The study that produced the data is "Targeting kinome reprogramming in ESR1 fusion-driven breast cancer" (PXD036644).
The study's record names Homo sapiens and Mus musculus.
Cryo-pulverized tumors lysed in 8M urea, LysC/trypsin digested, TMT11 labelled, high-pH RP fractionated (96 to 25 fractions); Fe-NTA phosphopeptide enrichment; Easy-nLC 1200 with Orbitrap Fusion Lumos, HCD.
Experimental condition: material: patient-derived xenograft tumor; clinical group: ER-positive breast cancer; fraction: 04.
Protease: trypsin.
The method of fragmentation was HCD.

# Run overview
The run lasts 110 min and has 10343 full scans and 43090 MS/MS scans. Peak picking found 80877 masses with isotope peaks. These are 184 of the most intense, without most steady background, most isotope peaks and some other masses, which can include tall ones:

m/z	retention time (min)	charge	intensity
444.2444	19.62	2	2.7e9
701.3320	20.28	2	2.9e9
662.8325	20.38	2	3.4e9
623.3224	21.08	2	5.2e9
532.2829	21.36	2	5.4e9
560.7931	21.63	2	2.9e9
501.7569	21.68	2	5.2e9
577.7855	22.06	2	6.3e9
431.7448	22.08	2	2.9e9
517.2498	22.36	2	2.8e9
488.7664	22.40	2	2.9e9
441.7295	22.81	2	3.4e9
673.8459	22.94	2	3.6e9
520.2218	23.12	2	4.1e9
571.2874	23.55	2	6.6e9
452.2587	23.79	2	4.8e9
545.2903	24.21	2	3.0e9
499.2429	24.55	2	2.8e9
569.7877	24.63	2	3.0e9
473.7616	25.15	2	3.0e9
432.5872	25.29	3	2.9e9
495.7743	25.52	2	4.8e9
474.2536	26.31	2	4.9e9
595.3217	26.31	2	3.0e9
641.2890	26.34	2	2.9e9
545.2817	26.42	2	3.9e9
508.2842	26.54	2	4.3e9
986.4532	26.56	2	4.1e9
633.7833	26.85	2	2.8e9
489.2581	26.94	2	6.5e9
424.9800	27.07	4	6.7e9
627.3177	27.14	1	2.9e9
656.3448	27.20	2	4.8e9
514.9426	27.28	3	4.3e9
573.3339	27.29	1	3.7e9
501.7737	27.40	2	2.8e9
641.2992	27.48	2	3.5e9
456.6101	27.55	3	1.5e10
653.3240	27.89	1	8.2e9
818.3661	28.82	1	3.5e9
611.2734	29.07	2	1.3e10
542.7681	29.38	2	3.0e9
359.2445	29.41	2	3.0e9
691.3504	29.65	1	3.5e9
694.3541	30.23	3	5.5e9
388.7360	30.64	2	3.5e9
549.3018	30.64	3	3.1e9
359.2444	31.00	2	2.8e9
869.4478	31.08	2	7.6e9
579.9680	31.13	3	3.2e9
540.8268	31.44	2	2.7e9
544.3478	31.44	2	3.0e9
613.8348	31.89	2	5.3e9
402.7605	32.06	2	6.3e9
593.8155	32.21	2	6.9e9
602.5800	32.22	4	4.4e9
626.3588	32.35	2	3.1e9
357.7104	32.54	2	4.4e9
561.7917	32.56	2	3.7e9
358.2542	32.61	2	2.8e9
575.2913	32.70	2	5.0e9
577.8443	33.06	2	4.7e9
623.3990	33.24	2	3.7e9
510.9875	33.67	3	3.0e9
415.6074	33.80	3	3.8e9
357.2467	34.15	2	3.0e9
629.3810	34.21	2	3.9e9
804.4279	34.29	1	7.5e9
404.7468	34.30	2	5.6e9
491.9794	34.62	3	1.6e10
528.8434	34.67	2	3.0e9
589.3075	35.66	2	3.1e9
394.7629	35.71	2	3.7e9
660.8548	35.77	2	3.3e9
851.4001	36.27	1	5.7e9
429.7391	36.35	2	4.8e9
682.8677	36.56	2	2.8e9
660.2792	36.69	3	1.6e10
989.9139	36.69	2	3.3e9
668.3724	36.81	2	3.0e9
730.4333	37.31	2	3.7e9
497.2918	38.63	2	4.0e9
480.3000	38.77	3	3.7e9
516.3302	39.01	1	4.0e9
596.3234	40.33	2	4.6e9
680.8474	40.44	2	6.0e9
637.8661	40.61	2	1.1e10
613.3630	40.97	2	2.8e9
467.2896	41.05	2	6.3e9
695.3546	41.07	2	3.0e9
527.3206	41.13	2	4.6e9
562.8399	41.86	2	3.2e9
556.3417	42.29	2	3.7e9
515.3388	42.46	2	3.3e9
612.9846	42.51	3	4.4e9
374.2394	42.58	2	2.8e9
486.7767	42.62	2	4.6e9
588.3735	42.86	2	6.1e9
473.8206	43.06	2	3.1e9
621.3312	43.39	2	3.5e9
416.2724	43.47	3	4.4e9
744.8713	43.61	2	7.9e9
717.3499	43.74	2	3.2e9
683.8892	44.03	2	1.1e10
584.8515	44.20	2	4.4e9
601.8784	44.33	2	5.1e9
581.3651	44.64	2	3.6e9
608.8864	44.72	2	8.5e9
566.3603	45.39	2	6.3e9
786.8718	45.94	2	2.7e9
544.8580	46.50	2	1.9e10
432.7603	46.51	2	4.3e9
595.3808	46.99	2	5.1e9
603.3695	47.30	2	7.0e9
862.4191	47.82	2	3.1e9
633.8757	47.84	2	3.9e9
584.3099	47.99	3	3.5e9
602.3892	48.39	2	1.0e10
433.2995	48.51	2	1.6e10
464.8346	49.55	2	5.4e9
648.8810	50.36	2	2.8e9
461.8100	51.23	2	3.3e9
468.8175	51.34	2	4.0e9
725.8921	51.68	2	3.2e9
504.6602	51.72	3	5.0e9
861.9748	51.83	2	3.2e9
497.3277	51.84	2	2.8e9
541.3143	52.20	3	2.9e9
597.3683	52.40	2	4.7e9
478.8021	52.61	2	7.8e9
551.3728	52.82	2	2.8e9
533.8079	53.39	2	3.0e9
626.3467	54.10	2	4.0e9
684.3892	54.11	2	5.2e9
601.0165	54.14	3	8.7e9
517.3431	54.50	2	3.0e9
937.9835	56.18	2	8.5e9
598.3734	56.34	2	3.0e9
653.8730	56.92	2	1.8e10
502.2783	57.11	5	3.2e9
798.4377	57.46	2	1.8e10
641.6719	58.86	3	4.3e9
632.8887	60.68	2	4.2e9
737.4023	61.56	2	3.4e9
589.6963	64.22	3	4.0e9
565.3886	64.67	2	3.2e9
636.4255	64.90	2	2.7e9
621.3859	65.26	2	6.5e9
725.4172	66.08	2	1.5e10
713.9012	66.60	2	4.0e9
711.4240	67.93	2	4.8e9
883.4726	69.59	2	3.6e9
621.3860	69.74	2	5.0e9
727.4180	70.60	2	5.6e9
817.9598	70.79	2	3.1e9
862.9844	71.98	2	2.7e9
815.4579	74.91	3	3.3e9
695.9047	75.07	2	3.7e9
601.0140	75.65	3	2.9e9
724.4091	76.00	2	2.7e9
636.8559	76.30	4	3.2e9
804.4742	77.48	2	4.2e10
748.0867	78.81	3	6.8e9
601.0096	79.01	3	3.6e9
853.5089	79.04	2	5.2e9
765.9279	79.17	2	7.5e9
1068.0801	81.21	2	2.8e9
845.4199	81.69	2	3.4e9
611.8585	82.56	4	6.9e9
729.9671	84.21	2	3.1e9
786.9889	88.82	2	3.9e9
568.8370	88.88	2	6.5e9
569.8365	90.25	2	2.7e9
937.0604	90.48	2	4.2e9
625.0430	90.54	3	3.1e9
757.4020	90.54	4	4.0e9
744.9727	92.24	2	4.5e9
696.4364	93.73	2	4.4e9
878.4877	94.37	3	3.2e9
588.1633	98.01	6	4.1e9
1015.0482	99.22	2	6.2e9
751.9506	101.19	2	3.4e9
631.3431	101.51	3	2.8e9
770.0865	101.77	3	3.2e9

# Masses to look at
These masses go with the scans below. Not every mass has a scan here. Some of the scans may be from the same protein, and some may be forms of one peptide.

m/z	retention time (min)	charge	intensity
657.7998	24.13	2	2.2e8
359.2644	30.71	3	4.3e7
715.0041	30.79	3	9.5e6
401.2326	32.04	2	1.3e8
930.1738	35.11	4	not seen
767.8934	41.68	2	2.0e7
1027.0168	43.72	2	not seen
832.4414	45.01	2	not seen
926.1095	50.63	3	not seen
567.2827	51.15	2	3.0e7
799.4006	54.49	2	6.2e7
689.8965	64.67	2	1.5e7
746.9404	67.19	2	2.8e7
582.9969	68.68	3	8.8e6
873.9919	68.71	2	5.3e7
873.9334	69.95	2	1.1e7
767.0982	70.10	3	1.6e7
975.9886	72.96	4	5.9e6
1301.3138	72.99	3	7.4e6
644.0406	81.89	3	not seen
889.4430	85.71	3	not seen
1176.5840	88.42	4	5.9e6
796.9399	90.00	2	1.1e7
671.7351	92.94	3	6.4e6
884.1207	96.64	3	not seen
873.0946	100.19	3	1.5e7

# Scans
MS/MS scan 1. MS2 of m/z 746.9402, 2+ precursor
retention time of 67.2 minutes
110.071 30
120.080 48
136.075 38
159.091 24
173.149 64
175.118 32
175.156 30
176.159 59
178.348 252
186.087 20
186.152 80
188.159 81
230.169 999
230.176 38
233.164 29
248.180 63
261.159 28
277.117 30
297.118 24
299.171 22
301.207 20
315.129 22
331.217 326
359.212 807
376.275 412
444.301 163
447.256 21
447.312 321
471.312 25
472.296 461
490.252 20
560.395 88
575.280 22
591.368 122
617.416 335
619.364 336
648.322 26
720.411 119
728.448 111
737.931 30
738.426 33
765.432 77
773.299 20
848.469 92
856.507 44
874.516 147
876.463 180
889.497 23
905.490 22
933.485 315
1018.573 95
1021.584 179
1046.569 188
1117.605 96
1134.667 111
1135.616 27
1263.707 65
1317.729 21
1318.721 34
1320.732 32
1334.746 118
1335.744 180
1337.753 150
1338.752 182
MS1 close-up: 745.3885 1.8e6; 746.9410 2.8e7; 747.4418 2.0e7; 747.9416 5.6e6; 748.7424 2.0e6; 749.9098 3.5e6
Fragment assignments:
* 376.275 = y1 +K(+229.16)
* 447.312 = y2 +A
* 560.395 = y3 +L
* 617.416 = y4 +G
* 874.516 = y6 +EQ
* 1021.584 = y7 +F
* 1134.667 = y8 +L
* 359.212 = b1 +(+229.16)-E
* 472.296 = b2 +L
* 619.364 = b3 +F
* 876.463 = b5 +EQ
* 933.485 = b6 +G
* 1046.569 = b7 +L
* 1117.605 = b8 +A
* 728.448 = y5-NH3
* 856.507 = y6-H2O
* 331.217 = a1
* 444.301 = a2
* 591.368 = a3
* 848.469 = a5
* 905.490 = a6
* 1018.573 = a7
* 737.931 = p-H2O^2
* 738.426 = p-NH3^2
* 186.087 = internal-QG
* 233.164 = internal-LF-CO
* 261.159 = internal-LF
* 277.117 = internal-FE
* 297.118 = internal-EQG-H2O
* 299.171 = internal-QGL
* 315.129 = internal-EQG
* 120.080 = immonium F
* 230.169 = whole tag
Candidate: (+229.16)-ELFEQGLAK(+229.16) (confidence 99%)

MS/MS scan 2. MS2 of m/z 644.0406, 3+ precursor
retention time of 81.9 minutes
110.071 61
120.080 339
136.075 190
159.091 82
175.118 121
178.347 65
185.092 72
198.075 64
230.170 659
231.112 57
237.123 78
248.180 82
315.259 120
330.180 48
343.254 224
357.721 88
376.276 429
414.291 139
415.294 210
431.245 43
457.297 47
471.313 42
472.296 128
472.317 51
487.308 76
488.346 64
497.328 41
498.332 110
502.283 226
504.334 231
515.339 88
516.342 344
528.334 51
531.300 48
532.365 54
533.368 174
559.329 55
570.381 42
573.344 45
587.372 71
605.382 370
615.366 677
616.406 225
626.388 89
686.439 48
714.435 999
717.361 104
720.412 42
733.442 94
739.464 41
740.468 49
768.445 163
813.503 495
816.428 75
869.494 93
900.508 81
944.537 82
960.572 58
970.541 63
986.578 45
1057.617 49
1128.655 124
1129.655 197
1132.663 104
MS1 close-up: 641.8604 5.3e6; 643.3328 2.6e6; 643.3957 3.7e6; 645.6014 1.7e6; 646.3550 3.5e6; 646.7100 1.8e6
Fragment assignments:
* 376.276 = y1 +K(+229.16)
* 504.334 = y2 +Q
* 605.382 = y3 +T
* 768.445 = y4 +Y
* 869.494 = y5 +T
* 970.541 = y6 +T
* 431.245 = b2 +(+229.16)-NS
* 502.283 = b3 +A
* 615.366 = b4 +L
* 714.435 = b5 +V
* 813.503 = b6 +V
* 960.572 = b7 +F
* 487.308 = y2-NH3
* 587.372 = y3-H2O
* 686.439 = a5
* 120.080 = immonium F
* 136.075 = immonium Y
* 230.170 = whole tag
Candidate: (+229.16)-NSALVVFTTYTQK(+229.16) (confidence 99%)

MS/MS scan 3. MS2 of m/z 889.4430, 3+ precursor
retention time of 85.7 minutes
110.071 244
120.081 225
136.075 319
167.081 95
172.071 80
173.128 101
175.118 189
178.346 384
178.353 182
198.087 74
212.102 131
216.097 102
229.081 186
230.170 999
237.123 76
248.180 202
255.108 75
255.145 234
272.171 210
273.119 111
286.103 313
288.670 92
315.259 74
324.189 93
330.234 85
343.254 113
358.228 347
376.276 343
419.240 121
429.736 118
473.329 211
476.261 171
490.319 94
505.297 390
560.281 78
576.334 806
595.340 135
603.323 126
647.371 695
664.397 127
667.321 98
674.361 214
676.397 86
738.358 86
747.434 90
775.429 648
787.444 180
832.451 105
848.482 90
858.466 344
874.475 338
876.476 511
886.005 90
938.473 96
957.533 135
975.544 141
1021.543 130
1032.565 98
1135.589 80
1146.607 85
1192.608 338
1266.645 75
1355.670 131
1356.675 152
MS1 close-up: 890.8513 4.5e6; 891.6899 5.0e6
Fragment assignments:
* 175.118 = y1 +R
* 272.171 = y2 +P
* 419.240 = y3 +F
* 667.321 = y5 +TM(+15.99)
* 738.358 = y6 +A
* 938.473 = y8 +SL
* 358.228 = b1 +(+229.16)-Q
* 505.297 = b2 +F
* 576.334 = b3 +A
* 647.371 = b4 +A
* 775.429 = b5 +Q
* 876.476 = b6 +T
* 975.544 = b7 +V
* 1032.565 = b8 +G
* 1146.607 = b9 +N
* 255.145 = y2-NH3
* 603.323 = y5-CH4SO
* 674.361 = y6-CH4SO
* 787.444 = y7-CH4SO
* 874.475 = y8-CH4SO
* 1021.543 = y9-CH4SO
* 1135.589 = y10-CH4SO
* 1192.608 = y11-CH4SO
* 1355.670 = y12-CH4SO
* 858.466 = b6-H2O
* 957.533 = b7-H2O
* 330.234 = a1
* 747.434 = a5
* 848.482 = a6
* 172.071 = internal-GN
* 198.087 = internal-NT-H2O
* 216.097 = internal-NT
* 255.108 = internal-GNT-H2O
* 273.119 = internal-GNT
* 120.081 = immonium F
* 136.075 = immonium Y
* 230.170 = whole tag
* 1356.675 = y12-CH4SO+i
Candidate: (+229.16)-QFAAQTVGNTYGNFSLATM(+15.99)FPR (confidence 99%)

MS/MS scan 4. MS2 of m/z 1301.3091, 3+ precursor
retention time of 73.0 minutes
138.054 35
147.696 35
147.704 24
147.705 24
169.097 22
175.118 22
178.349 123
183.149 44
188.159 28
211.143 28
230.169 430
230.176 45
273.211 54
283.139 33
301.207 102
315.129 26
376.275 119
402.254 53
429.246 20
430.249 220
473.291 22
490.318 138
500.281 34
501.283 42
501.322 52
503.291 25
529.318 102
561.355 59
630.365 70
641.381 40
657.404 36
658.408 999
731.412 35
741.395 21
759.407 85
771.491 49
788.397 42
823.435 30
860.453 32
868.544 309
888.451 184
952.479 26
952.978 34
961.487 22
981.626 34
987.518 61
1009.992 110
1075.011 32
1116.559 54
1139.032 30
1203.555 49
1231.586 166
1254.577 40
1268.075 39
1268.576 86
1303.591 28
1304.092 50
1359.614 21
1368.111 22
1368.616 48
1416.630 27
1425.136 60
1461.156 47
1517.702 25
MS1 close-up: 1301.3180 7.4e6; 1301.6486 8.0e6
Fragment assignments:
* 376.275 = y1 +K(+229.16)
* 490.318 = y2 +N
* 561.355 = y3 +A
* 658.408 = y4 +P
* 771.491 = y5 +I
* 868.544 = y6 +P
* 981.626 = y7 +L
* 301.207 = b1 +(+229.16)-A
* 430.249 = b2 +E
* 529.318 = b3 +V
* 630.365 = b4 +T
* 759.407 = b5 +E
* 888.451 = b6 +E
* 987.518 = b7 +V
* 1116.559 = b8 +E
* 1231.586 = b9 +D
* 823.435 = b11^2 +GK(+229.16)
* 952.479 = b13^2 +EE
* 1009.992 = b14^2 +D
* 1139.032 = b16^2 +EE
* 1203.555 = b17^2 +E
* 1268.075 = b18^2 +E
* 1303.591 = b19^2 +A
* 1368.111 = b20^2 +E
* 1461.156 = b22^2 +N(+0.98)A
* 1517.702 = b23^2 +L
* 473.291 = y2-NH3
* 641.381 = y4-NH3
* 741.395 = b5-H2O
* 1359.614 = b20-NH3^2
* 1416.630 = b21-H2O^2
* 273.211 = a1
* 402.254 = a2
* 501.322 = a3
* 731.412 = a5
* 860.453 = a6
* 169.097 = internal-PA
* 183.149 = internal-LP-CO
* 211.143 = internal-LP
* 283.139 = internal-PAN
* 230.169 = whole tag
* 952.978 = b13^2+i
* 1268.576 = b18^2+i
* 1304.092 = b19^2+i
* 1368.616 = b20^2+i
Candidate: (+229.16)-AEVTEEVEDGK(+229.16)EEDEEEEAEN(+0.98)ALPIPANK(+229.16) (confidence 50%); (+229.16)-AEVTEEVEDGK(+229.16)EEDEEEEAENALPIPANK(+229.16) at M+1 (confidence 40%)

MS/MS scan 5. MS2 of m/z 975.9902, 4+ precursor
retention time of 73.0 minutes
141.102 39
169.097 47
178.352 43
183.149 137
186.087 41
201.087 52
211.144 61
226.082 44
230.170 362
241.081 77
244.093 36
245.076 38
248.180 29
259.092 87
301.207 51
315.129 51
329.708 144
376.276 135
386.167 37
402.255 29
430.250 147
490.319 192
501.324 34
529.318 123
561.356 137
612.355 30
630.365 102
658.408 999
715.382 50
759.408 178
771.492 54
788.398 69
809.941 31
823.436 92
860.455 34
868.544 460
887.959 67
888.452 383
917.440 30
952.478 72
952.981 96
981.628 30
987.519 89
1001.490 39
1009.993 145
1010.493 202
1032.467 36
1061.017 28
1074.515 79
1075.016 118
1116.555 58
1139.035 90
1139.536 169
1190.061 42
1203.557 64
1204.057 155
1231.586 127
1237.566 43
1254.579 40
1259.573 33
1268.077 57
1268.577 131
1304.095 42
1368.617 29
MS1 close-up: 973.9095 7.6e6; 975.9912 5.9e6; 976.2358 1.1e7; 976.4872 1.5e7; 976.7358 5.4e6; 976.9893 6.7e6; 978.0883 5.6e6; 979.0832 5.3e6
Fragment assignments:
* 376.276 = y1 +K(+229.16)
* 490.319 = y2 +N
* 561.356 = y3 +A
* 658.408 = y4 +P
* 329.708 = y4^2
* 771.492 = y5 +I
* 868.544 = y6 +P
* 981.628 = y7 +L
* 301.207 = b1 +(+229.16)-A
* 430.250 = b2 +E
* 529.318 = b3 +V
* 630.365 = b4 +T
* 759.408 = b5 +E
* 888.452 = b6 +E
* 987.519 = b7 +V
* 1116.555 = b8 +E
* 1231.586 = b9 +D
* 823.436 = b11^2 +GK(+229.16)
* 887.959 = b12^2 +E
* 952.478 = b13^2 +E
* 1009.993 = b14^2 +D
* 1074.515 = b15^2 +E
* 1139.035 = b16^2 +E
* 1203.557 = b17^2 +E
* 1268.077 = b18^2 +E
* 612.355 = b4-H2O
* 1259.573 = b18-NH3^2
* 402.255 = a2
* 501.324 = a3
* 860.455 = a6
* 141.102 = internal-PA-CO
* 169.097 = internal-PA
* 183.149 = internal-LP-CO
* 186.087 = internal-NA
* 201.087 = internal-EA
* 211.144 = internal-LP
* 226.082 = internal-EN-H2O
* 241.081 = internal-EE-H2O
* 244.093 = internal-EN
* 245.076 = internal-ED
* 259.092 = internal-EE
* 315.129 = internal-AEN
* 386.167 = internal-AENA
* 230.170 = whole tag
* 952.981 = b13^2+i
* 1010.493 = b14^2+i
* 1075.016 = b15^2+i
* 1139.536 = b16^2+i
* 1204.057 = b17^2+i
* 1268.577 = b18^2+i
Candidate: (+229.16)-AEVTEEVEDGK(+229.16)EEDEEEEAENALPIPANK(+229.16) (confidence 99%)

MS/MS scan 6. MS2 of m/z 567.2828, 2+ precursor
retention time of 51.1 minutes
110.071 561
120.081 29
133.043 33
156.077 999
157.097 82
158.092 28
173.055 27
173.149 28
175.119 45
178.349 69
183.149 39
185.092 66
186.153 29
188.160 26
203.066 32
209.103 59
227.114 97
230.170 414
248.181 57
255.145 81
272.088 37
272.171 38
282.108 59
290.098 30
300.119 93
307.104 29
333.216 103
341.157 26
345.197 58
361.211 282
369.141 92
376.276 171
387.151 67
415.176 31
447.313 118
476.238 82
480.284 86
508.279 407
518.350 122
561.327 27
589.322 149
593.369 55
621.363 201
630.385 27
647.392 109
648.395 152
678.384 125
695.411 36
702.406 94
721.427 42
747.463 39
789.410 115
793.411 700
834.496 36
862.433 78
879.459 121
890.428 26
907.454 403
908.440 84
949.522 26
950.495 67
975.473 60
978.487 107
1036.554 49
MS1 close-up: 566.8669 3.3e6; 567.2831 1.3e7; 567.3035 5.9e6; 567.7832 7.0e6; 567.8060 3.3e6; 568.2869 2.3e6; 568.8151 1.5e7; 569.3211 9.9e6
Fragment assignments:
* 156.077 = y1 +H
* 227.114 = y2 +A
* 341.157 = y3 +N
* 361.211 = b1 +(+229.16)-M
* 508.279 = b2 +F
* 621.363 = b3 +L
* 678.384 = b4 +G
* 793.411 = b5 +D
* 907.454 = b6 +N
* 978.487 = b7 +A
* 209.103 = y2-H2O
* 890.428 = b6-NH3
* 333.216 = a1
* 480.284 = a2
* 593.369 = a3
* 879.459 = a6
* 950.495 = a7
* 173.055 = internal-GD
* 110.071 = immonium H
* 120.081 = immonium F
* 230.170 = whole tag
Candidate: (+229.16)-MFLGDNAH (confidence 99%)

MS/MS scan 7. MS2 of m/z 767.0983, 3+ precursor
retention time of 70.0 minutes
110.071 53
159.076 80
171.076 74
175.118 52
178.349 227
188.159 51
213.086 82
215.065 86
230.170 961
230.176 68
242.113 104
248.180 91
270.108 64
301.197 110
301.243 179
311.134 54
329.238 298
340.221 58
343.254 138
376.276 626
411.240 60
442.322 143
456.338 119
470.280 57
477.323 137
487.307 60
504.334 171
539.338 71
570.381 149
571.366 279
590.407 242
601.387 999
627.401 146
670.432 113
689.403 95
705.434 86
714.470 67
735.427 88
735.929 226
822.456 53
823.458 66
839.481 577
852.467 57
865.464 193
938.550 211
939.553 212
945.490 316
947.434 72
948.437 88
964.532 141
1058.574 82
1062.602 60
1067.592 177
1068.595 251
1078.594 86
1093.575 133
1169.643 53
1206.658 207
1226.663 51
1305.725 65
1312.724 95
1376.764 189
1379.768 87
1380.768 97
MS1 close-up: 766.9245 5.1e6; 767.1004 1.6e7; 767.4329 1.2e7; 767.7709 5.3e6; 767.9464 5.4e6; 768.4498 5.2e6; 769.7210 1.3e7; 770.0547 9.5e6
Fragment assignments:
* 376.276 = y1 +K(+229.16)
* 504.334 = y2 +Q
* 601.387 = y3 +P
* 301.197 = y3^2
* 714.470 = y4 +I
* 865.464 = y15^2
* 343.254 = b1 +(+229.16)-L
* 456.338 = b2 +L
* 570.381 = b3 +N
* 627.401 = b4 +G
* 839.481 = b6 +PD
* 938.550 = b7 +V
* 1067.592 = b8 +E
* 822.456 = b6-NH3
* 270.108 = internal-GPD
* 230.170 = whole tag
* 939.553 = b7+i
Candidate: (+229.16)-LLNGPDVETGTSTAIPQK(+229.16) (confidence 99%)
Further peaks fit a co-eluting peptide: (+229.16)-VIEVC(+57.02)DLTK(+229.16)/2 at m/z 767.95, with b2 442.322, y2 477.323, b3 571.366, y3 590.407, b4 670.432, y4 705.434, b6 945.490, y6 964.532, b7 1058.574, y7 1093.575, y8 1206.658

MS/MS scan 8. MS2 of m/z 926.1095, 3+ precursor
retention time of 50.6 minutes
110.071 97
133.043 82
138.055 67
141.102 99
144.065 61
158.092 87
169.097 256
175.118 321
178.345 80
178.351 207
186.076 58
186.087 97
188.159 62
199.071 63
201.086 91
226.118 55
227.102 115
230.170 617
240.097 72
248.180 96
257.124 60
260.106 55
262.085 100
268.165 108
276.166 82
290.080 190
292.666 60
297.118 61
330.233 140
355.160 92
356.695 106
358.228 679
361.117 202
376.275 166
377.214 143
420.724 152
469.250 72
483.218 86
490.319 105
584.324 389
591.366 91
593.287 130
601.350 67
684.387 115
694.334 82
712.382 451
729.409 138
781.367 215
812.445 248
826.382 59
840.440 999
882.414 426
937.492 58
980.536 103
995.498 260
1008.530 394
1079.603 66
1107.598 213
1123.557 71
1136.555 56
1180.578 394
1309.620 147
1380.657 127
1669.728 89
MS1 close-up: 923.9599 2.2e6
Fragment assignments:
* 175.118 = y1 +R
* 276.166 = y2 +T
* 377.214 = y3 +T
* 593.287 = y5 +SE
* 694.334 = y6 +T
* 781.367 = y7 +S
* 882.414 = y8 +T
* 995.498 = y9 +L
* 1123.557 = y10 +Q
* 1180.578 = y11 +G
* 1309.620 = y12 +E
* 1380.657 = y13 +A
* 1669.728 = y15 +C(+57.02)E
* 358.228 = b1 +(+229.16)-Q
* 584.324 = b3 +PE
* 712.382 = b4 +Q
* 840.440 = b5 +Q
* 937.492 = b6 +P
* 1008.530 = b7 +A
* 1107.598 = b8 +V
* 158.092 = y1-NH3
* 330.233 = a1
* 684.387 = a4
* 812.445 = a5
* 980.536 = a7
* 1079.603 = a8
* 141.102 = internal-PA-CO
* 169.097 = internal-PA
* 186.087 = internal-GQ
* 201.086 = internal-EA
* 226.118 = internal-QP
* 227.102 = internal-PE
* 257.124 = internal-QQ
* 260.106 = internal-VC(+57.02)
* 262.085 = internal-C(+57.02)E-CO
* 268.165 = internal-PAV
* 290.080 = internal-C(+57.02)E
* 355.160 = internal-PEQ
* 361.117 = internal-C(+57.02)EA
* 483.218 = internal-PEQQ
* 133.043 = immonium C(cam)
* 230.170 = whole tag
Candidate: (+229.16)-QPEQQPAVC(+57.02)EAEGQLTSTSETTR (confidence 99%)

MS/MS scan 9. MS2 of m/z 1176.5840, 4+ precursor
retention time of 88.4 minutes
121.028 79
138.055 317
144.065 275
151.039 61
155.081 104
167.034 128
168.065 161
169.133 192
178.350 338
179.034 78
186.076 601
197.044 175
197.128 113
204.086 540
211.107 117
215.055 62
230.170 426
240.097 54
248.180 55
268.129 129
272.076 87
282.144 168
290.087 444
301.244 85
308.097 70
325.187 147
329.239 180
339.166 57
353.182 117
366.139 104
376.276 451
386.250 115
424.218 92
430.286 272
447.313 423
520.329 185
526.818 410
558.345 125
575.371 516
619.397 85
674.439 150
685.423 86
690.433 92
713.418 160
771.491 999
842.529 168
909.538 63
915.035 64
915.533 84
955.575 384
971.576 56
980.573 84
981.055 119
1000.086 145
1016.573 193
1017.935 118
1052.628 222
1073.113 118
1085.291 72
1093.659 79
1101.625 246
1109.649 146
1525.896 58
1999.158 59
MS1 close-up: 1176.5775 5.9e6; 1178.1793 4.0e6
Fragment assignments: -
Candidate: not identified

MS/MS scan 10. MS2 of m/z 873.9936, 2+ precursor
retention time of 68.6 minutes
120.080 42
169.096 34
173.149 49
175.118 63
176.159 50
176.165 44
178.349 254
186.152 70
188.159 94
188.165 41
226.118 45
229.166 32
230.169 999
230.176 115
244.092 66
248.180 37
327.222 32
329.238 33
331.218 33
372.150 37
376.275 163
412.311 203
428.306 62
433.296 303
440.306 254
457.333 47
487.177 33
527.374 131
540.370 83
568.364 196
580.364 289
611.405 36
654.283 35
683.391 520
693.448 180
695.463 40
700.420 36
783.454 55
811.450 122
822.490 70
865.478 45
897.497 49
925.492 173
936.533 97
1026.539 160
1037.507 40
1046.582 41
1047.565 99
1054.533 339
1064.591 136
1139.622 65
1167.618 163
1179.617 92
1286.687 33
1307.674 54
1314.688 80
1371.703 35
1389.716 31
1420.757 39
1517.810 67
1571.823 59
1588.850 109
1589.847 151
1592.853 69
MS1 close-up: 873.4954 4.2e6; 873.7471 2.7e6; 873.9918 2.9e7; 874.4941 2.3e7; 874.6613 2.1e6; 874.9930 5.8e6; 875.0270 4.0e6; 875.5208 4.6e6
Fragment assignments:
* 376.275 = y1 +K(+229.16)
* 433.296 = y2 +G
* 580.364 = y3 +F
* 693.448 = y4 +L
* 822.490 = y5 +E
* 936.533 = y6 +N
* 1064.591 = y7 +Q
* 1179.617 = y8 +D
* 1307.674 = y9 +Q
* 1420.757 = y10 +L
* 327.222 = b1 +(+229.16)-P
* 440.306 = b2 +L
* 568.364 = b3 +Q
* 683.391 = b4 +D
* 811.450 = b5 +Q
* 925.492 = b6 +N
* 1054.533 = b7 +E
* 1167.618 = b8 +L
* 1314.688 = b9 +F
* 1371.703 = b10 +G
* 1046.582 = y7-H2O
* 1047.565 = y7-NH3
* 1037.507 = b7-NH3
* 412.311 = a2
* 540.370 = a3
* 783.454 = a5
* 897.497 = a6
* 1026.539 = a7
* 1139.622 = a8
* 1286.687 = a9
* 865.478 = p-NH3^2
* 244.092 = internal-QD
* 372.150 = internal-QDQ
* 487.177 = internal-DQNE
* 120.080 = immonium F
* 230.169 = whole tag
Candidate: (+229.16)-PLQDQNELFGK(+229.16) (confidence 99%)

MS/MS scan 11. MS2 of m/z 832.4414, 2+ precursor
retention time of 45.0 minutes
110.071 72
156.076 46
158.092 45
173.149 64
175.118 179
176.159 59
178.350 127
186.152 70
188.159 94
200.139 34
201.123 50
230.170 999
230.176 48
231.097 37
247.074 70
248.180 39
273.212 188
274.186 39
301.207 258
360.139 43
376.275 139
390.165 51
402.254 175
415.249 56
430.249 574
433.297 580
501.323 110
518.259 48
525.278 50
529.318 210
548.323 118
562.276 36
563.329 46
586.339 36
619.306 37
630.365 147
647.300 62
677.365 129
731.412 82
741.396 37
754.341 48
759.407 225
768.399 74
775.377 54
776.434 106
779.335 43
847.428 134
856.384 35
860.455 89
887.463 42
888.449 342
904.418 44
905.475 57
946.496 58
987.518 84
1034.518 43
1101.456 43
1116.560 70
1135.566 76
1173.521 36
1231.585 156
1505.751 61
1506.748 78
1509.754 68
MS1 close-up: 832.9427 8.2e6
Relative to scan 5, this peptide measures about 2237.06 Da lighter. Shared peaks include that scan's b3, b4, b5, b6, b7, b8, b9 and y1.
Fragment assignments:
* 376.275 = y1 +K(+229.16)
* 433.297 = y2 +G
* 548.323 = y3 +D
* 677.365 = y4 +E
* 776.434 = y5 +V
* 905.475 = y6 +E
* 1034.518 = y7 +E
* 1135.566 = y8 +T
* 301.207 = b1 +(+229.16)-A
* 430.249 = b2 +E
* 529.318 = b3 +V
* 630.365 = b4 +T
* 759.407 = b5 +E
* 888.449 = b6 +E
* 987.518 = b7 +V
* 1116.560 = b8 +E
* 1231.585 = b9 +D
* 887.463 = y6-H2O
* 741.396 = b5-H2O
* 273.212 = a1
* 402.254 = a2
* 501.323 = a3
* 731.412 = a5
* 860.455 = a6
* 201.123 = internal-VT
* 231.097 = internal-TE
* 360.139 = internal-TEE
* 230.170 = whole tag
Candidate: (+229.16)-AEVTEEVEDGK(+229.16) (confidence 99%)

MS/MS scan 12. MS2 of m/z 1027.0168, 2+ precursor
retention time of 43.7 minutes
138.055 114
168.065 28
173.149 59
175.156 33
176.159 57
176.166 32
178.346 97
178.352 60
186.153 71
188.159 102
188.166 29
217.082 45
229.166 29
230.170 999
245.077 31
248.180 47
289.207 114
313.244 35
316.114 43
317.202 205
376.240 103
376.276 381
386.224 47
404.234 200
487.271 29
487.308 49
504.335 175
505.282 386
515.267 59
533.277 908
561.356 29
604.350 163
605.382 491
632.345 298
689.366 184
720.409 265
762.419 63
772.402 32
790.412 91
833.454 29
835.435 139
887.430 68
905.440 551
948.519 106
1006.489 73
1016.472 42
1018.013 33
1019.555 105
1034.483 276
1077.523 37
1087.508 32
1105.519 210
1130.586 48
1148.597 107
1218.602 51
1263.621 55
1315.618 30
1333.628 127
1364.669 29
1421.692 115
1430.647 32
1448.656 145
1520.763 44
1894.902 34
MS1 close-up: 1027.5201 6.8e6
Fragment assignments:
* 376.276 = y1 +K(+229.16)
* 504.335 = y2 +Q
* 605.382 = y3 +T
* 720.409 = y4 +D
* 835.435 = y5 +D
* 948.519 = y6 +L
* 1019.555 = y7 +A
* 1148.597 = y8 +E
* 1263.621 = y9 +D
* 1364.669 = y10 +T
* 1421.692 = y11 +G
* 1520.763 = y12 +V
* 317.202 = b1 +(+229.16)-S
* 404.234 = b2 +S
* 533.277 = b3 +E
* 632.345 = b4 +V
* 689.366 = b5 +G
* 790.412 = b6 +T
* 905.440 = b7 +D
* 1034.483 = b8 +E
* 1105.519 = b9 +A
* 1218.602 = b10 +L
* 1333.628 = b11 +D
* 1448.656 = b12 +D
* 487.308 = y2-NH3
* 1130.586 = y8-H2O
* 386.224 = b2-H2O
* 515.267 = b3-H2O
* 772.402 = b6-H2O
* 887.430 = b7-H2O
* 1016.472 = b8-H2O
* 1087.508 = b9-H2O
* 1315.618 = b11-H2O
* 1430.647 = b12-H2O
* 289.207 = a1
* 376.240 = a2
* 505.282 = a3
* 604.350 = a4
* 762.419 = a6
* 1006.489 = a8
* 1077.523 = a9
* 1018.013 = p-H2O^2
* 217.082 = internal-SE
* 245.077 = internal-DE
* 316.114 = internal-DEA
* 230.170 = whole tag
Candidate: (+229.16)-SSEVGTDEALDDTQK(+229.16) (confidence 99%)

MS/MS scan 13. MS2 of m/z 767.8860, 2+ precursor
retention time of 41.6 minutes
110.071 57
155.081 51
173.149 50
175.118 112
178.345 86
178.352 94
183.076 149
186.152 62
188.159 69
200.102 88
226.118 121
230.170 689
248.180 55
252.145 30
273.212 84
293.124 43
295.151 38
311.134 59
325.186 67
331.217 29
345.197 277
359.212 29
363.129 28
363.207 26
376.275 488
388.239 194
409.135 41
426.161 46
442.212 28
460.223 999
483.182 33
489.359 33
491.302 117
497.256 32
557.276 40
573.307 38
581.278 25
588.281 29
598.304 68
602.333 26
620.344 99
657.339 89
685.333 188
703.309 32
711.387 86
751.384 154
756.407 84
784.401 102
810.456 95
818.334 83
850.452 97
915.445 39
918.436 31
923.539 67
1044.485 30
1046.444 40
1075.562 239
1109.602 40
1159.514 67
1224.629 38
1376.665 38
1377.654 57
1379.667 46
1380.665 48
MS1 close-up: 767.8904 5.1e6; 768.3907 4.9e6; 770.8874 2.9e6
Fragment assignments:
* 376.275 = y1 +K(+229.16)
* 491.302 = y2 +D
* 620.344 = y3 +E
* 751.384 = y4 +M
* 850.452 = y5 +V
* 1075.562 = y7 +PQ
* 345.197 = b1 +(+229.16)-D
* 460.223 = b2 +D
* 557.276 = b3 +P
* 685.333 = b4 +Q
* 784.401 = b5 +V
* 915.445 = b6 +M
* 1044.485 = b7 +E
* 1159.514 = b8 +D
* 602.333 = y3-H2O
* 442.212 = b2-H2O
* 657.339 = a4
* 756.407 = a5
* 226.118 = internal-PQ
* 325.186 = internal-PQV
* 230.170 = whole tag
Candidate: (+229.16)-DDPQVMEDK(+229.16) (confidence 90%)

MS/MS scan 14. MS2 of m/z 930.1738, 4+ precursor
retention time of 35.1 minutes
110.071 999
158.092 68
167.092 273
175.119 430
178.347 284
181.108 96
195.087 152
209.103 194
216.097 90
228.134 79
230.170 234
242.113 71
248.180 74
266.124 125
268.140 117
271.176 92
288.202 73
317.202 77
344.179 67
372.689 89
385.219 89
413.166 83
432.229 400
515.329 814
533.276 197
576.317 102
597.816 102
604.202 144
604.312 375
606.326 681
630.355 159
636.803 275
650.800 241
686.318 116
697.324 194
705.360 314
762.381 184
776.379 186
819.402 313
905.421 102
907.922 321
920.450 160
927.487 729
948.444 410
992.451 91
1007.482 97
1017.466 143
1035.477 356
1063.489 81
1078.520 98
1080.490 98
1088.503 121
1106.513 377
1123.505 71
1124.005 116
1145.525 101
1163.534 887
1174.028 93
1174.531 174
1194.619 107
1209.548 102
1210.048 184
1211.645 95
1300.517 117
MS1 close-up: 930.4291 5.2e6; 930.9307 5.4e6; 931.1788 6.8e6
Fragment assignments:
* 175.119 = y1 +R
* 288.202 = y2 +I
* 515.329 = y4 +LN
* 630.355 = y5 +D
* 927.487 = y8 +PAE
* 1211.645 = y10 +QR
* 606.326 = y10^2
* 907.922 = y16^2
* 1123.505 = y20^2
* 1174.028 = y21^2 +T
* 1209.548 = y22^2 +A
* 317.202 = b1 +(+229.16)-S
* 432.229 = b2 +D
* 533.276 = b3 +T
* 604.312 = b4 +A
* 705.360 = b5 +T
* 762.381 = b6 +G
* 819.402 = b7 +G
* 948.444 = b8 +E
* 1035.477 = b9 +S
* 1106.513 = b10 +A
* 1163.534 = b11 +G
* 650.800 = b12^2 +H
* 686.318 = b13^2 +A
* 158.092 = y1-NH3
* 271.176 = y2-NH3
* 385.219 = y3-NH3
* 1194.619 = y10-NH3
* 597.816 = y10-NH3^2
* 1017.466 = b9-H2O
* 1088.503 = b10-H2O
* 1145.525 = b11-H2O
* 576.317 = a4
* 920.450 = a8
* 1007.482 = a9
* 1078.520 = a10
* 167.092 = internal-GH-CO
* 181.108 = internal-HA-CO
* 195.087 = internal-GH
* 209.103 = internal-HA
* 216.097 = internal-SQ
* 228.134 = internal-LN
* 242.113 = internal-PSG
* 266.124 = internal-AGH
* 413.166 = internal-PAED
* 604.202 = internal-PSGC(+57.02)SD
* 110.071 = immonium H
* 230.170 = whole tag
* 1124.005 = y20^2+i
* 1174.531 = y21^2+i
* 1210.048 = y22^2+i
Candidate: (+229.16)-SDTATGGESAGHATSSQEPSGC(+57.02)SDQRPAEDLNIR (confidence 99%)

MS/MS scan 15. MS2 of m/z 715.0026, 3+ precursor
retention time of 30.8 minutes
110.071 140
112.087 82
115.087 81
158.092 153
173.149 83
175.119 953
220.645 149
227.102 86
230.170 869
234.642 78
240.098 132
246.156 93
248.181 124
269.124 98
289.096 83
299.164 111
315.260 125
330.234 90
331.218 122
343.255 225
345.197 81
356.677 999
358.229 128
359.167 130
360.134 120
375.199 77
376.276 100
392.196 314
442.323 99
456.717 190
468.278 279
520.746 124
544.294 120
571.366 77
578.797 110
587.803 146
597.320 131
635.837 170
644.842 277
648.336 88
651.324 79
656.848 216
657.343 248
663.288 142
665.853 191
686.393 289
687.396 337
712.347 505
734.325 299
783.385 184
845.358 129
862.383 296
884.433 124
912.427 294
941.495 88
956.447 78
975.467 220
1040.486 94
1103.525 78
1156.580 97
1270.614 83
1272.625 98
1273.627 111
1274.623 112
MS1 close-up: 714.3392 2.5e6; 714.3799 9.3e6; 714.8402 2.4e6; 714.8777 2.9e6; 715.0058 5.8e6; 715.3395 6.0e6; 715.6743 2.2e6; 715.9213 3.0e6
Fragment assignments:
* 175.119 = y1 +R
* 375.199 = y3 +AE
* 663.288 = y5 +C(+57.02)Q
* 734.325 = y6 +A
* 862.383 = y7 +Q
* 975.467 = y8 +L
* 1103.525 = y9 +Q
* 331.218 = b1 +(+229.16)-T
* 468.278 = b2 +H
* 234.642 = b2^2
* 597.320 = b3 +E
* 299.164 = b3^2
* 712.347 = b4 +D
* 356.677 = b4^2
* 783.385 = b5 +A
* 392.196 = b5^2
* 912.427 = b6 +E
* 456.717 = b6^2
* 1040.486 = b7 +Q
* 520.746 = b7^2
* 158.092 = y1-NH3
* 845.358 = y7-NH3
* 884.433 = a6
* 289.096 = internal-C(+57.02)Q
* 360.134 = internal-QAC(+57.02)
* 110.071 = immonium H
* 112.087 = immonium R-NH3
* 230.170 = whole tag
Candidate: (+229.16)-THEDAEQQLQAC(+57.02)QAER (confidence 99%)

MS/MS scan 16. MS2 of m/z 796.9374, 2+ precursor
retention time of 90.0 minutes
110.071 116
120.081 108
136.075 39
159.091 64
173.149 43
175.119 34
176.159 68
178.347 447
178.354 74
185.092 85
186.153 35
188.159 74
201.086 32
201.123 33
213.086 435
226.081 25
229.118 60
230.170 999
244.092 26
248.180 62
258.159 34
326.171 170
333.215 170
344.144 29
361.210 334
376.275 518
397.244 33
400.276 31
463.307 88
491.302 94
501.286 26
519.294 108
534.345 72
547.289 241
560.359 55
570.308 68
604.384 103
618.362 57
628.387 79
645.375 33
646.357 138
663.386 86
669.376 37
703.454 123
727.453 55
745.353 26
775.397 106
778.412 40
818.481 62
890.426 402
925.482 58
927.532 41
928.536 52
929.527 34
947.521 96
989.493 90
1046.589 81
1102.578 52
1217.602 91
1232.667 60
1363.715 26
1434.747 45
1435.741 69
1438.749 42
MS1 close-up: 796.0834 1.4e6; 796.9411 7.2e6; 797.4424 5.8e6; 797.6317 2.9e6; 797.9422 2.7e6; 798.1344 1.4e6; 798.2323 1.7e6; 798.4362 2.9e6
Fragment assignments:
* 376.275 = y1 +K(+229.16)
* 491.302 = y2 +D
* 604.384 = y3 +L
* 703.454 = y4 +V
* 818.481 = y5 +D
* 947.521 = y6 +E
* 1046.589 = y7 +V
* 1232.667 = y8 +W
* 361.210 = b1 +(+229.16)-M
* 547.289 = b2 +W
* 646.357 = b3 +V
* 775.397 = b4 +E
* 890.426 = b5 +D
* 989.493 = b6 +V
* 1102.578 = b7 +L
* 1217.602 = b8 +D
* 333.215 = a1
* 519.294 = a2
* 618.362 = a3
* 201.123 = internal-VE-CO
* 229.118 = internal-VE
* 344.144 = internal-VED
* 159.091 = immonium W
* 230.170 = whole tag
Candidate: (+229.16)-MWVEDVLDK(+229.16) (confidence 99%)

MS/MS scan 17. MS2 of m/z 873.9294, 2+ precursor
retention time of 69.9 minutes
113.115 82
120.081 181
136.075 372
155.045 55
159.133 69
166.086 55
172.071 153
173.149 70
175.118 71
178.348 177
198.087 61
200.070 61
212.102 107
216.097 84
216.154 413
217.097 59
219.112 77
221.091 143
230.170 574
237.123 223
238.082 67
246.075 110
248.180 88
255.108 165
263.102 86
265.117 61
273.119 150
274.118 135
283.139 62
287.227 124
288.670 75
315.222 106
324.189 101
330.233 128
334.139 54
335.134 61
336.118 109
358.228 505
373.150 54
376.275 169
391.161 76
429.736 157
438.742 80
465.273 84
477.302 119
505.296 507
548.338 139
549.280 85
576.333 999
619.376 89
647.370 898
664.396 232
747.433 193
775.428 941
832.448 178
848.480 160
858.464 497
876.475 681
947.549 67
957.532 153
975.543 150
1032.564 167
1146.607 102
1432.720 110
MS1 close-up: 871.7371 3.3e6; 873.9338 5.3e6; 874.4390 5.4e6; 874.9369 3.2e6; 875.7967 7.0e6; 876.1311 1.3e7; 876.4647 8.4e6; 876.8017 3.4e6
Relative to scan 3, the neutral mass is about 919.46 Da lighter. Recurring here: scan 3's b2, b3, b4, b5, b6, b7, b8 and b9.
Fragment assignments:
* 166.086 = y1 +F
* 358.228 = b1 +(+229.16)-Q
* 505.296 = b2 +F
* 576.333 = b3 +A
* 647.370 = b4 +A
* 775.428 = b5 +Q
* 876.475 = b6 +T
* 975.543 = b7 +V
* 1032.564 = b8 +G
* 1146.607 = b9 +N
* 263.102 = y2-NH3
* 858.464 = b6-H2O
* 957.532 = b7-H2O
* 330.233 = a1
* 477.302 = a2
* 548.338 = a3
* 619.376 = a4
* 747.433 = a5
* 848.480 = a6
* 947.549 = a7
* 172.071 = internal-GN
* 198.087 = internal-NT-H2O
* 216.097 = internal-NT
* 219.112 = internal-FA
* 221.091 = internal-YG
* 237.123 = internal-TY-CO
* 255.108 = internal-GNT-H2O
* 265.117 = internal-TY
* 273.119 = internal-GNT
* 335.134 = internal-YGN
* 120.081 = immonium F
* 136.075 = immonium Y
* 230.170 = whole tag
Candidate: (+229.16)-QFAAQTVGNTYGNF (confidence 99%)

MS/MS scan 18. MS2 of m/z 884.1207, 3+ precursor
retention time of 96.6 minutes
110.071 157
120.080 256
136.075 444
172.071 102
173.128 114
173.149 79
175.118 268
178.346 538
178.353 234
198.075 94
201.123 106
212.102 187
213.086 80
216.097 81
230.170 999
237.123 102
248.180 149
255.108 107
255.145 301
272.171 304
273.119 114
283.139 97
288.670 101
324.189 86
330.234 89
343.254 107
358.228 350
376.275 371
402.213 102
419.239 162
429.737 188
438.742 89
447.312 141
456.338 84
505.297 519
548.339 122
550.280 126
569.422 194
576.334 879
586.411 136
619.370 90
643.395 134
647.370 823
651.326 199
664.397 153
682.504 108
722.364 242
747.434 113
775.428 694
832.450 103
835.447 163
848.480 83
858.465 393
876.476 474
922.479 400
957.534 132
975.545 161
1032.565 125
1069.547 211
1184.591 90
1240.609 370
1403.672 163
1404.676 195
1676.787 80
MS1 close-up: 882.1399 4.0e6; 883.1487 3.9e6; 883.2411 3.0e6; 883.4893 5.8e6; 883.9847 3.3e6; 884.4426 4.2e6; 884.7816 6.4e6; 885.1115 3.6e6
Against scan 3, this peptide measures about 15.97 Da lighter. Recurring here: scan 3's b4, b5, b6, b7, b8, y1, y2 and y3.
Fragment assignments:
* 175.118 = y1 +R
* 272.171 = y2 +P
* 419.239 = y3 +F
* 550.280 = y4 +M
* 651.326 = y5 +T
* 722.364 = y6 +A
* 835.447 = y7 +L
* 922.479 = y8 +S
* 1069.547 = y9 +F
* 1240.609 = y11 +GN
* 1403.672 = y12 +Y
* 358.228 = b1 +(+229.16)-Q
* 505.297 = b2 +F
* 576.334 = b3 +A
* 647.370 = b4 +A
* 775.428 = b5 +Q
* 876.476 = b6 +T
* 975.545 = b7 +V
* 1032.565 = b8 +G
* 255.145 = y2-NH3
* 402.213 = y3-NH3
* 858.465 = b6-H2O
* 957.534 = b7-H2O
* 330.234 = a1
* 548.339 = a3
* 747.434 = a5
* 848.480 = a6
* 172.071 = internal-GN
* 173.128 = internal-TV-CO
* 201.123 = internal-TV
* 216.097 = internal-NT
* 255.108 = internal-GNT-H2O
* 273.119 = internal-GNT
* 120.080 = immonium F
* 136.075 = immonium Y
* 230.170 = whole tag
* 1404.676 = y12+i
Candidate: (+229.16)-QFAAQTVGNTYGNFSLATMFPR (confidence 90%)

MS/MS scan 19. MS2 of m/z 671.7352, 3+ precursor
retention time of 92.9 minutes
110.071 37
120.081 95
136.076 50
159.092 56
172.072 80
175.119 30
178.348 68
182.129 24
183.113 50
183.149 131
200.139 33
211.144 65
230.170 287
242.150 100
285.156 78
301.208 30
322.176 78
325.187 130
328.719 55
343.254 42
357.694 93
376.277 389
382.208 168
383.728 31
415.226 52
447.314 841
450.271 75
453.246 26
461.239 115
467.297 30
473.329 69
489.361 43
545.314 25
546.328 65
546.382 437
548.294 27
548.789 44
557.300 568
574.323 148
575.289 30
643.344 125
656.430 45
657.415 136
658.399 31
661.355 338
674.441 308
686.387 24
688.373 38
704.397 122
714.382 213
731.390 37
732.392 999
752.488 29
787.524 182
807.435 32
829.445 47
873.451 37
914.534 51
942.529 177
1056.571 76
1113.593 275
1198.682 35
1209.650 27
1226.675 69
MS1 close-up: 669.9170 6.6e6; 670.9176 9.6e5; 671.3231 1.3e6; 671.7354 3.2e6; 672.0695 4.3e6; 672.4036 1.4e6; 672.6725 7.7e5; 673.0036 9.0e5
Fragment assignments:
* 376.277 = y1 +K(+229.16)
* 447.314 = y2 +A
* 546.382 = y3 +V
* 674.441 = y4 +Q
* 787.524 = y5 +L
* 301.208 = b1 +(+229.16)-A
* 461.239 = b2 +C(+57.02)
* 574.323 = b3 +I
* 661.355 = b4 +S
* 732.392 = b5 +A
* 829.445 = b6 +P
* 942.529 = b7 +I
* 1056.571 = b8 +N
* 1113.593 = b9 +G
* 1226.675 = b10 +L
* 656.430 = y4-H2O
* 657.415 = y4-NH3
* 643.344 = b4-H2O
* 714.382 = b5-H2O
* 1209.650 = b10-NH3
* 546.328 = a3
* 704.397 = a5
* 914.534 = a7
* 1198.682 = a10
* 172.072 = internal-NG
* 183.149 = internal-PI-CO
* 211.144 = internal-PI
* 242.150 = internal-LQ
* 285.156 = internal-ING
* 325.187 = internal-PIN
* 382.208 = internal-PING
* 230.170 = whole tag
Candidate: (+229.16)-AC(+57.02)ISAPINGLLQVAK(+229.16) (confidence 99%)

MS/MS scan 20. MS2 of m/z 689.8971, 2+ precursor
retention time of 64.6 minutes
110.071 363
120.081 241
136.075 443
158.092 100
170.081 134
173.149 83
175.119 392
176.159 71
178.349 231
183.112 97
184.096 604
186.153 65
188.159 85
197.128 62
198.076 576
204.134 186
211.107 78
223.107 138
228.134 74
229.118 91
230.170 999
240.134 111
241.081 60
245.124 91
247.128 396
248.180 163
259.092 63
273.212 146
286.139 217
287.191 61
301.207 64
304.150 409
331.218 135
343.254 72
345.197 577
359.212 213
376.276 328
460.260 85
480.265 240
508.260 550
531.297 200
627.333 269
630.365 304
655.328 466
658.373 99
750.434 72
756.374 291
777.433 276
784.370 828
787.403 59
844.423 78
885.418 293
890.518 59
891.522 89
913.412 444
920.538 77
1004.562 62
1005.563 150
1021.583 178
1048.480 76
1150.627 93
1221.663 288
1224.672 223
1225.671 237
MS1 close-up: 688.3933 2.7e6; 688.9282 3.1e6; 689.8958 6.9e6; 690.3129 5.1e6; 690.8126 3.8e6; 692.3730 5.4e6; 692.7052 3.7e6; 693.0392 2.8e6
Fragment assignments:
* 175.119 = y1 +R
* 359.212 = b1 +(+229.16)-E
* 460.260 = b2 +T
* 531.297 = b3 +A
* 630.365 = b4 +V
* 777.433 = b5 +F
* 890.518 = b6 +I
* 1004.562 = b7 +N
* 158.092 = y1-NH3
* 245.124 = y2-NH3
* 331.218 = a1
* 120.081 = immonium F
* 230.170 = whole tag
Candidate: (+229.16)-ETAVFINISR (confidence 99%)

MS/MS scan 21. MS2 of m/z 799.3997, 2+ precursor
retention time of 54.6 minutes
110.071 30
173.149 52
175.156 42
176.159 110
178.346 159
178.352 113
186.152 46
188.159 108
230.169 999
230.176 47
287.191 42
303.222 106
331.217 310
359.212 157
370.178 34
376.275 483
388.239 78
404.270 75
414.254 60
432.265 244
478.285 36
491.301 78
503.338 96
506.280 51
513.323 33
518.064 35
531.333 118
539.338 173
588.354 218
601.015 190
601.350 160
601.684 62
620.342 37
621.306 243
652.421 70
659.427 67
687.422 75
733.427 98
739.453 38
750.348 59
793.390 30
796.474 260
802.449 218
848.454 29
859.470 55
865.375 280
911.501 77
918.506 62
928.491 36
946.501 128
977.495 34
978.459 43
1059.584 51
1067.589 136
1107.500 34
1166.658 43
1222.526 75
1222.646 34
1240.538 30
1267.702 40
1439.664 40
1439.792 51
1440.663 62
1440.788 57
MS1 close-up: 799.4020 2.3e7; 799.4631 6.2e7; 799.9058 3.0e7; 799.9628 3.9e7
Fragment assignments:
* 376.275 = y1 +K(+229.16)
* 491.301 = y2 +D
* 620.342 = y3 +E
* 733.427 = y4 +L
* 848.454 = y5 +D
* 977.495 = y6 +E
* 359.212 = b1 +(+229.16)-E
* 506.280 = b2 +F
* 621.306 = b3 +D
* 750.348 = b4 +E
* 865.375 = b5 +D
* 978.459 = b6 +L
* 1107.500 = b7 +E
* 1222.526 = b8 +D
* 331.217 = a1
* 478.285 = a2
* 230.169 = whole tag
Candidate: (+229.16)-EFDEDLEDK(+229.16) (confidence 99%)
Further peaks fit a co-eluting peptide: (+229.16)-TTVGVDGSLYK(+229.16)/2 at m/z 799.46, with b2 432.265, b3 531.333, y2 539.338, b4 588.354, y3 652.421, b5 687.422, y4 739.453, y5 796.474, b6 802.449, b7 859.470, y6 911.501, b8 946.501, b9 1059.584, y8 1067.589, y9 1166.658, b10 1222.646, y10 1267.702

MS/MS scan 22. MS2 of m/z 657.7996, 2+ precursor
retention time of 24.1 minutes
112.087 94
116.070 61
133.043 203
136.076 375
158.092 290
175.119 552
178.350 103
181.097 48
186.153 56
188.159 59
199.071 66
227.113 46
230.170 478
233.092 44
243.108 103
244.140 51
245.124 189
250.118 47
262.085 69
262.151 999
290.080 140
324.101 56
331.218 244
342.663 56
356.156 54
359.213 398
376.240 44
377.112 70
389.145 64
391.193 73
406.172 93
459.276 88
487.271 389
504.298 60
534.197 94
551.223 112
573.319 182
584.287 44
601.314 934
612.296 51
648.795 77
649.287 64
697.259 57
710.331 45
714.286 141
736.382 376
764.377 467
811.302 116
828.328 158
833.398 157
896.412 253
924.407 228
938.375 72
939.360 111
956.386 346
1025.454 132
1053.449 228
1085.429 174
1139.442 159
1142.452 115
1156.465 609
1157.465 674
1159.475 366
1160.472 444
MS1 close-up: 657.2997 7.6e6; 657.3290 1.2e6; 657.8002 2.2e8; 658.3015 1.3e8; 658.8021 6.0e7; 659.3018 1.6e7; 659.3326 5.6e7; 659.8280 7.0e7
Fragment assignments:
* 175.119 = y1 +R
* 262.151 = y2 +S
* 391.193 = y3 +E
* 551.223 = y4 +C(+57.02)
* 714.286 = y5 +Y
* 828.328 = y6 +N
* 956.386 = y7 +Q
* 359.213 = b1 +(+229.16)-E
* 487.271 = b2 +Q
* 601.314 = b3 +N
* 764.377 = b4 +Y
* 924.407 = b5 +C(+57.02)
* 1053.449 = b6 +E
* 158.092 = y1-NH3
* 244.140 = y2-H2O
* 245.124 = y2-NH3
* 534.197 = y4-NH3
* 697.259 = y5-NH3
* 811.302 = y6-NH3
* 938.375 = y7-H2O
* 939.360 = y7-NH3
* 584.287 = b3-NH3
* 331.218 = a1
* 459.276 = a2
* 573.319 = a3
* 736.382 = a4
* 896.412 = a5
* 1025.454 = a6
* 648.795 = p-H2O^2
* 649.287 = p-NH3^2
* 243.108 = internal-QN
* 262.085 = internal-C(+57.02)E-CO
* 290.080 = internal-C(+57.02)E
* 324.101 = internal-YC(+57.02)
* 377.112 = internal-C(+57.02)ES
* 406.172 = internal-QNY
* 112.087 = immonium R-NH3
* 133.043 = immonium C(cam)
* 136.076 = immonium Y
* 230.170 = whole tag
Candidate: (+229.16)-EQNYC(+57.02)ESR (confidence 99%)

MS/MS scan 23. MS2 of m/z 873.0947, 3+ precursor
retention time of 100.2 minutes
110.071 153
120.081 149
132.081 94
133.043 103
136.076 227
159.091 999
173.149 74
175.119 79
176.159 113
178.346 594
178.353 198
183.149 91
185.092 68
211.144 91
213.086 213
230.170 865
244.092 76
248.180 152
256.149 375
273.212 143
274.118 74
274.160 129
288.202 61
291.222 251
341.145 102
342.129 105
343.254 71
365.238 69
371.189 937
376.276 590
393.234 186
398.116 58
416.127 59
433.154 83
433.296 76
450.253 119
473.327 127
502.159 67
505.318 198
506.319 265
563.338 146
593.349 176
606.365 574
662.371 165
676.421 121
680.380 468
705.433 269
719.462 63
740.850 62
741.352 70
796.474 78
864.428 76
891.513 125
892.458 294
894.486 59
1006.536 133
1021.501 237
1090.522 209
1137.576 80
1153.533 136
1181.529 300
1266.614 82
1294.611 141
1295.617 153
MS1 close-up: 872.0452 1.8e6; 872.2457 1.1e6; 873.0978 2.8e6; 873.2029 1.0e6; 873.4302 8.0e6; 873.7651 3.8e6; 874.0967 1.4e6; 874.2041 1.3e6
Fragment assignments:
* 376.276 = y1 +K(+229.16)
* 505.318 = y2 +E
* 606.365 = y3 +T
* 705.433 = y4 +V
* 891.513 = y5 +W
* 1006.536 = y6 +D
* 1137.576 = y7 +M
* 393.234 = b1 +(+229.16)-Y
* 506.319 = b2 +I
* 593.349 = b3 +S
* 680.380 = b4 +S
* 892.458 = b6 +PD
* 1021.501 = b7 +E
* 1181.529 = b8 +C(+57.02)
* 1294.611 = b9 +L
* 662.371 = b4-H2O
* 365.238 = a1
* 1153.533 = a8
* 1266.614 = a9
* 185.092 = internal-SP
* 213.086 = internal-PD
* 342.129 = internal-PDE
* 433.154 = internal-WMD
* 502.159 = internal-PDEC(+57.02)
* 133.043 = immonium C(cam)
* 136.076 = immonium Y
* 159.091 = immonium W
* 230.170 = whole tag
* 1295.617 = b9+i
Candidate: (+229.16)-YISSPDEC(+57.02)LWMDWVTEK(+229.16) (confidence 99%)

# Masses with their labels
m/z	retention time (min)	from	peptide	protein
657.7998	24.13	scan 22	(+229.16)-EQNYC(+57.02)ESR	Get4
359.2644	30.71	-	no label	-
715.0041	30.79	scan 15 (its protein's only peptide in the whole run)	(+229.16)-THEDAEQQLQAC(+57.02)QAER	Cd72 (rests on one peptide)
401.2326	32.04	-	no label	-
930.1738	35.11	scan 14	(+229.16)-SDTATGGESAGHATSSQEPSGC(+57.02)SDQRPAEDLNIR	UBXN4
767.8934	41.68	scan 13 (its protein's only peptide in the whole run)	(+229.16)-DDPQVMEDK(+229.16)	PRR3 (rests on one peptide)
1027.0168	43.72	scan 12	(+229.16)-SSEVGTDEALDDTQK(+229.16)	Slk
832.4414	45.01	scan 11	(+229.16)-AEVTEEVEDGK(+229.16)	Slk
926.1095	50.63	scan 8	(+229.16)-QPEQQPAVC(+57.02)EAEGQLTSTSETTR	Slk
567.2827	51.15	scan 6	(+229.16)-MFLGDNAH	IQGAP1
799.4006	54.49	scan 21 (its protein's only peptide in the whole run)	(+229.16)-EFDEDLEDK(+229.16)	SEPTIN3 (rests on one peptide)
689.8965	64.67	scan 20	(+229.16)-ETAVFINISR	GRHPR
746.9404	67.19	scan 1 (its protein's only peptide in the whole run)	(+229.16)-ELFEQGLAK(+229.16)	MYSM1 (rests on one peptide)
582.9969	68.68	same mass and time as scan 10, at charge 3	(+229.16)-PLQDQNELFGK(+229.16)	SF3A3
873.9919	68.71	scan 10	(+229.16)-PLQDQNELFGK(+229.16)	SF3A3
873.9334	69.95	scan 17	(+229.16)-QFAAQTVGNTYGNF	UBXN4
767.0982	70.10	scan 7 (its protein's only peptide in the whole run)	(+229.16)-LLNGPDVETGTSTAIPQK(+229.16)	Tmem165 (rests on one peptide)
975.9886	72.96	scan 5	(+229.16)-AEVTEEVEDGK(+229.16)EEDEEEEAENALPIPANK(+229.16)	Slk
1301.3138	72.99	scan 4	(+229.16)-AEVTEEVEDGK(+229.16)EEDEEEEAEN(+0.98)ALPIPANK(+229.16) (uncertain)	Slk
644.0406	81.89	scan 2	(+229.16)-NSALVVFTTYTQK(+229.16)	Get4
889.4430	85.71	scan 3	(+229.16)-QFAAQTVGNTYGNFSLATM(+15.99)FPR	UBXN4
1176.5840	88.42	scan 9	no label	-
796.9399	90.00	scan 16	(+229.16)-MWVEDVLDK(+229.16)	PCYOX1
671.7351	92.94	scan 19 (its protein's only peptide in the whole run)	(+229.16)-AC(+57.02)ISAPINGLLQVAK(+229.16)	Adgrf5 (rests on one peptide)
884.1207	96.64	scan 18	(+229.16)-QFAAQTVGNTYGNFSLATMFPR	UBXN4
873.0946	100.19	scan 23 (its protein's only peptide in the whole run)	(+229.16)-YISSPDEC(+57.02)LWMDWVTEK(+229.16)	TIMP2 (rests on one peptide)

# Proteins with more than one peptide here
- Scans 2 and 22: 2 peptides of Golgi to ER traffic protein 4 homolog (Get4, Q9D1H7, Mus musculus). These scans cover residues 156-163 and 210-222 of its 327 residues.
- Scans 3, 14, 17 and 18: 3 peptides of UBX domain-containing protein 4 (UBXN4, Q92575, Homo sapiens). These scans cover residues 165-198 and 347-368 of its 508 residues.
- Scans 4, 5, 8, 11 and 12: 4 peptides of STE20-like serine/threonine-protein kinase (Slk, O54988, Mus musculus). These scans cover residues 309-337, 542-556 and 606-628 of its 1233 residues.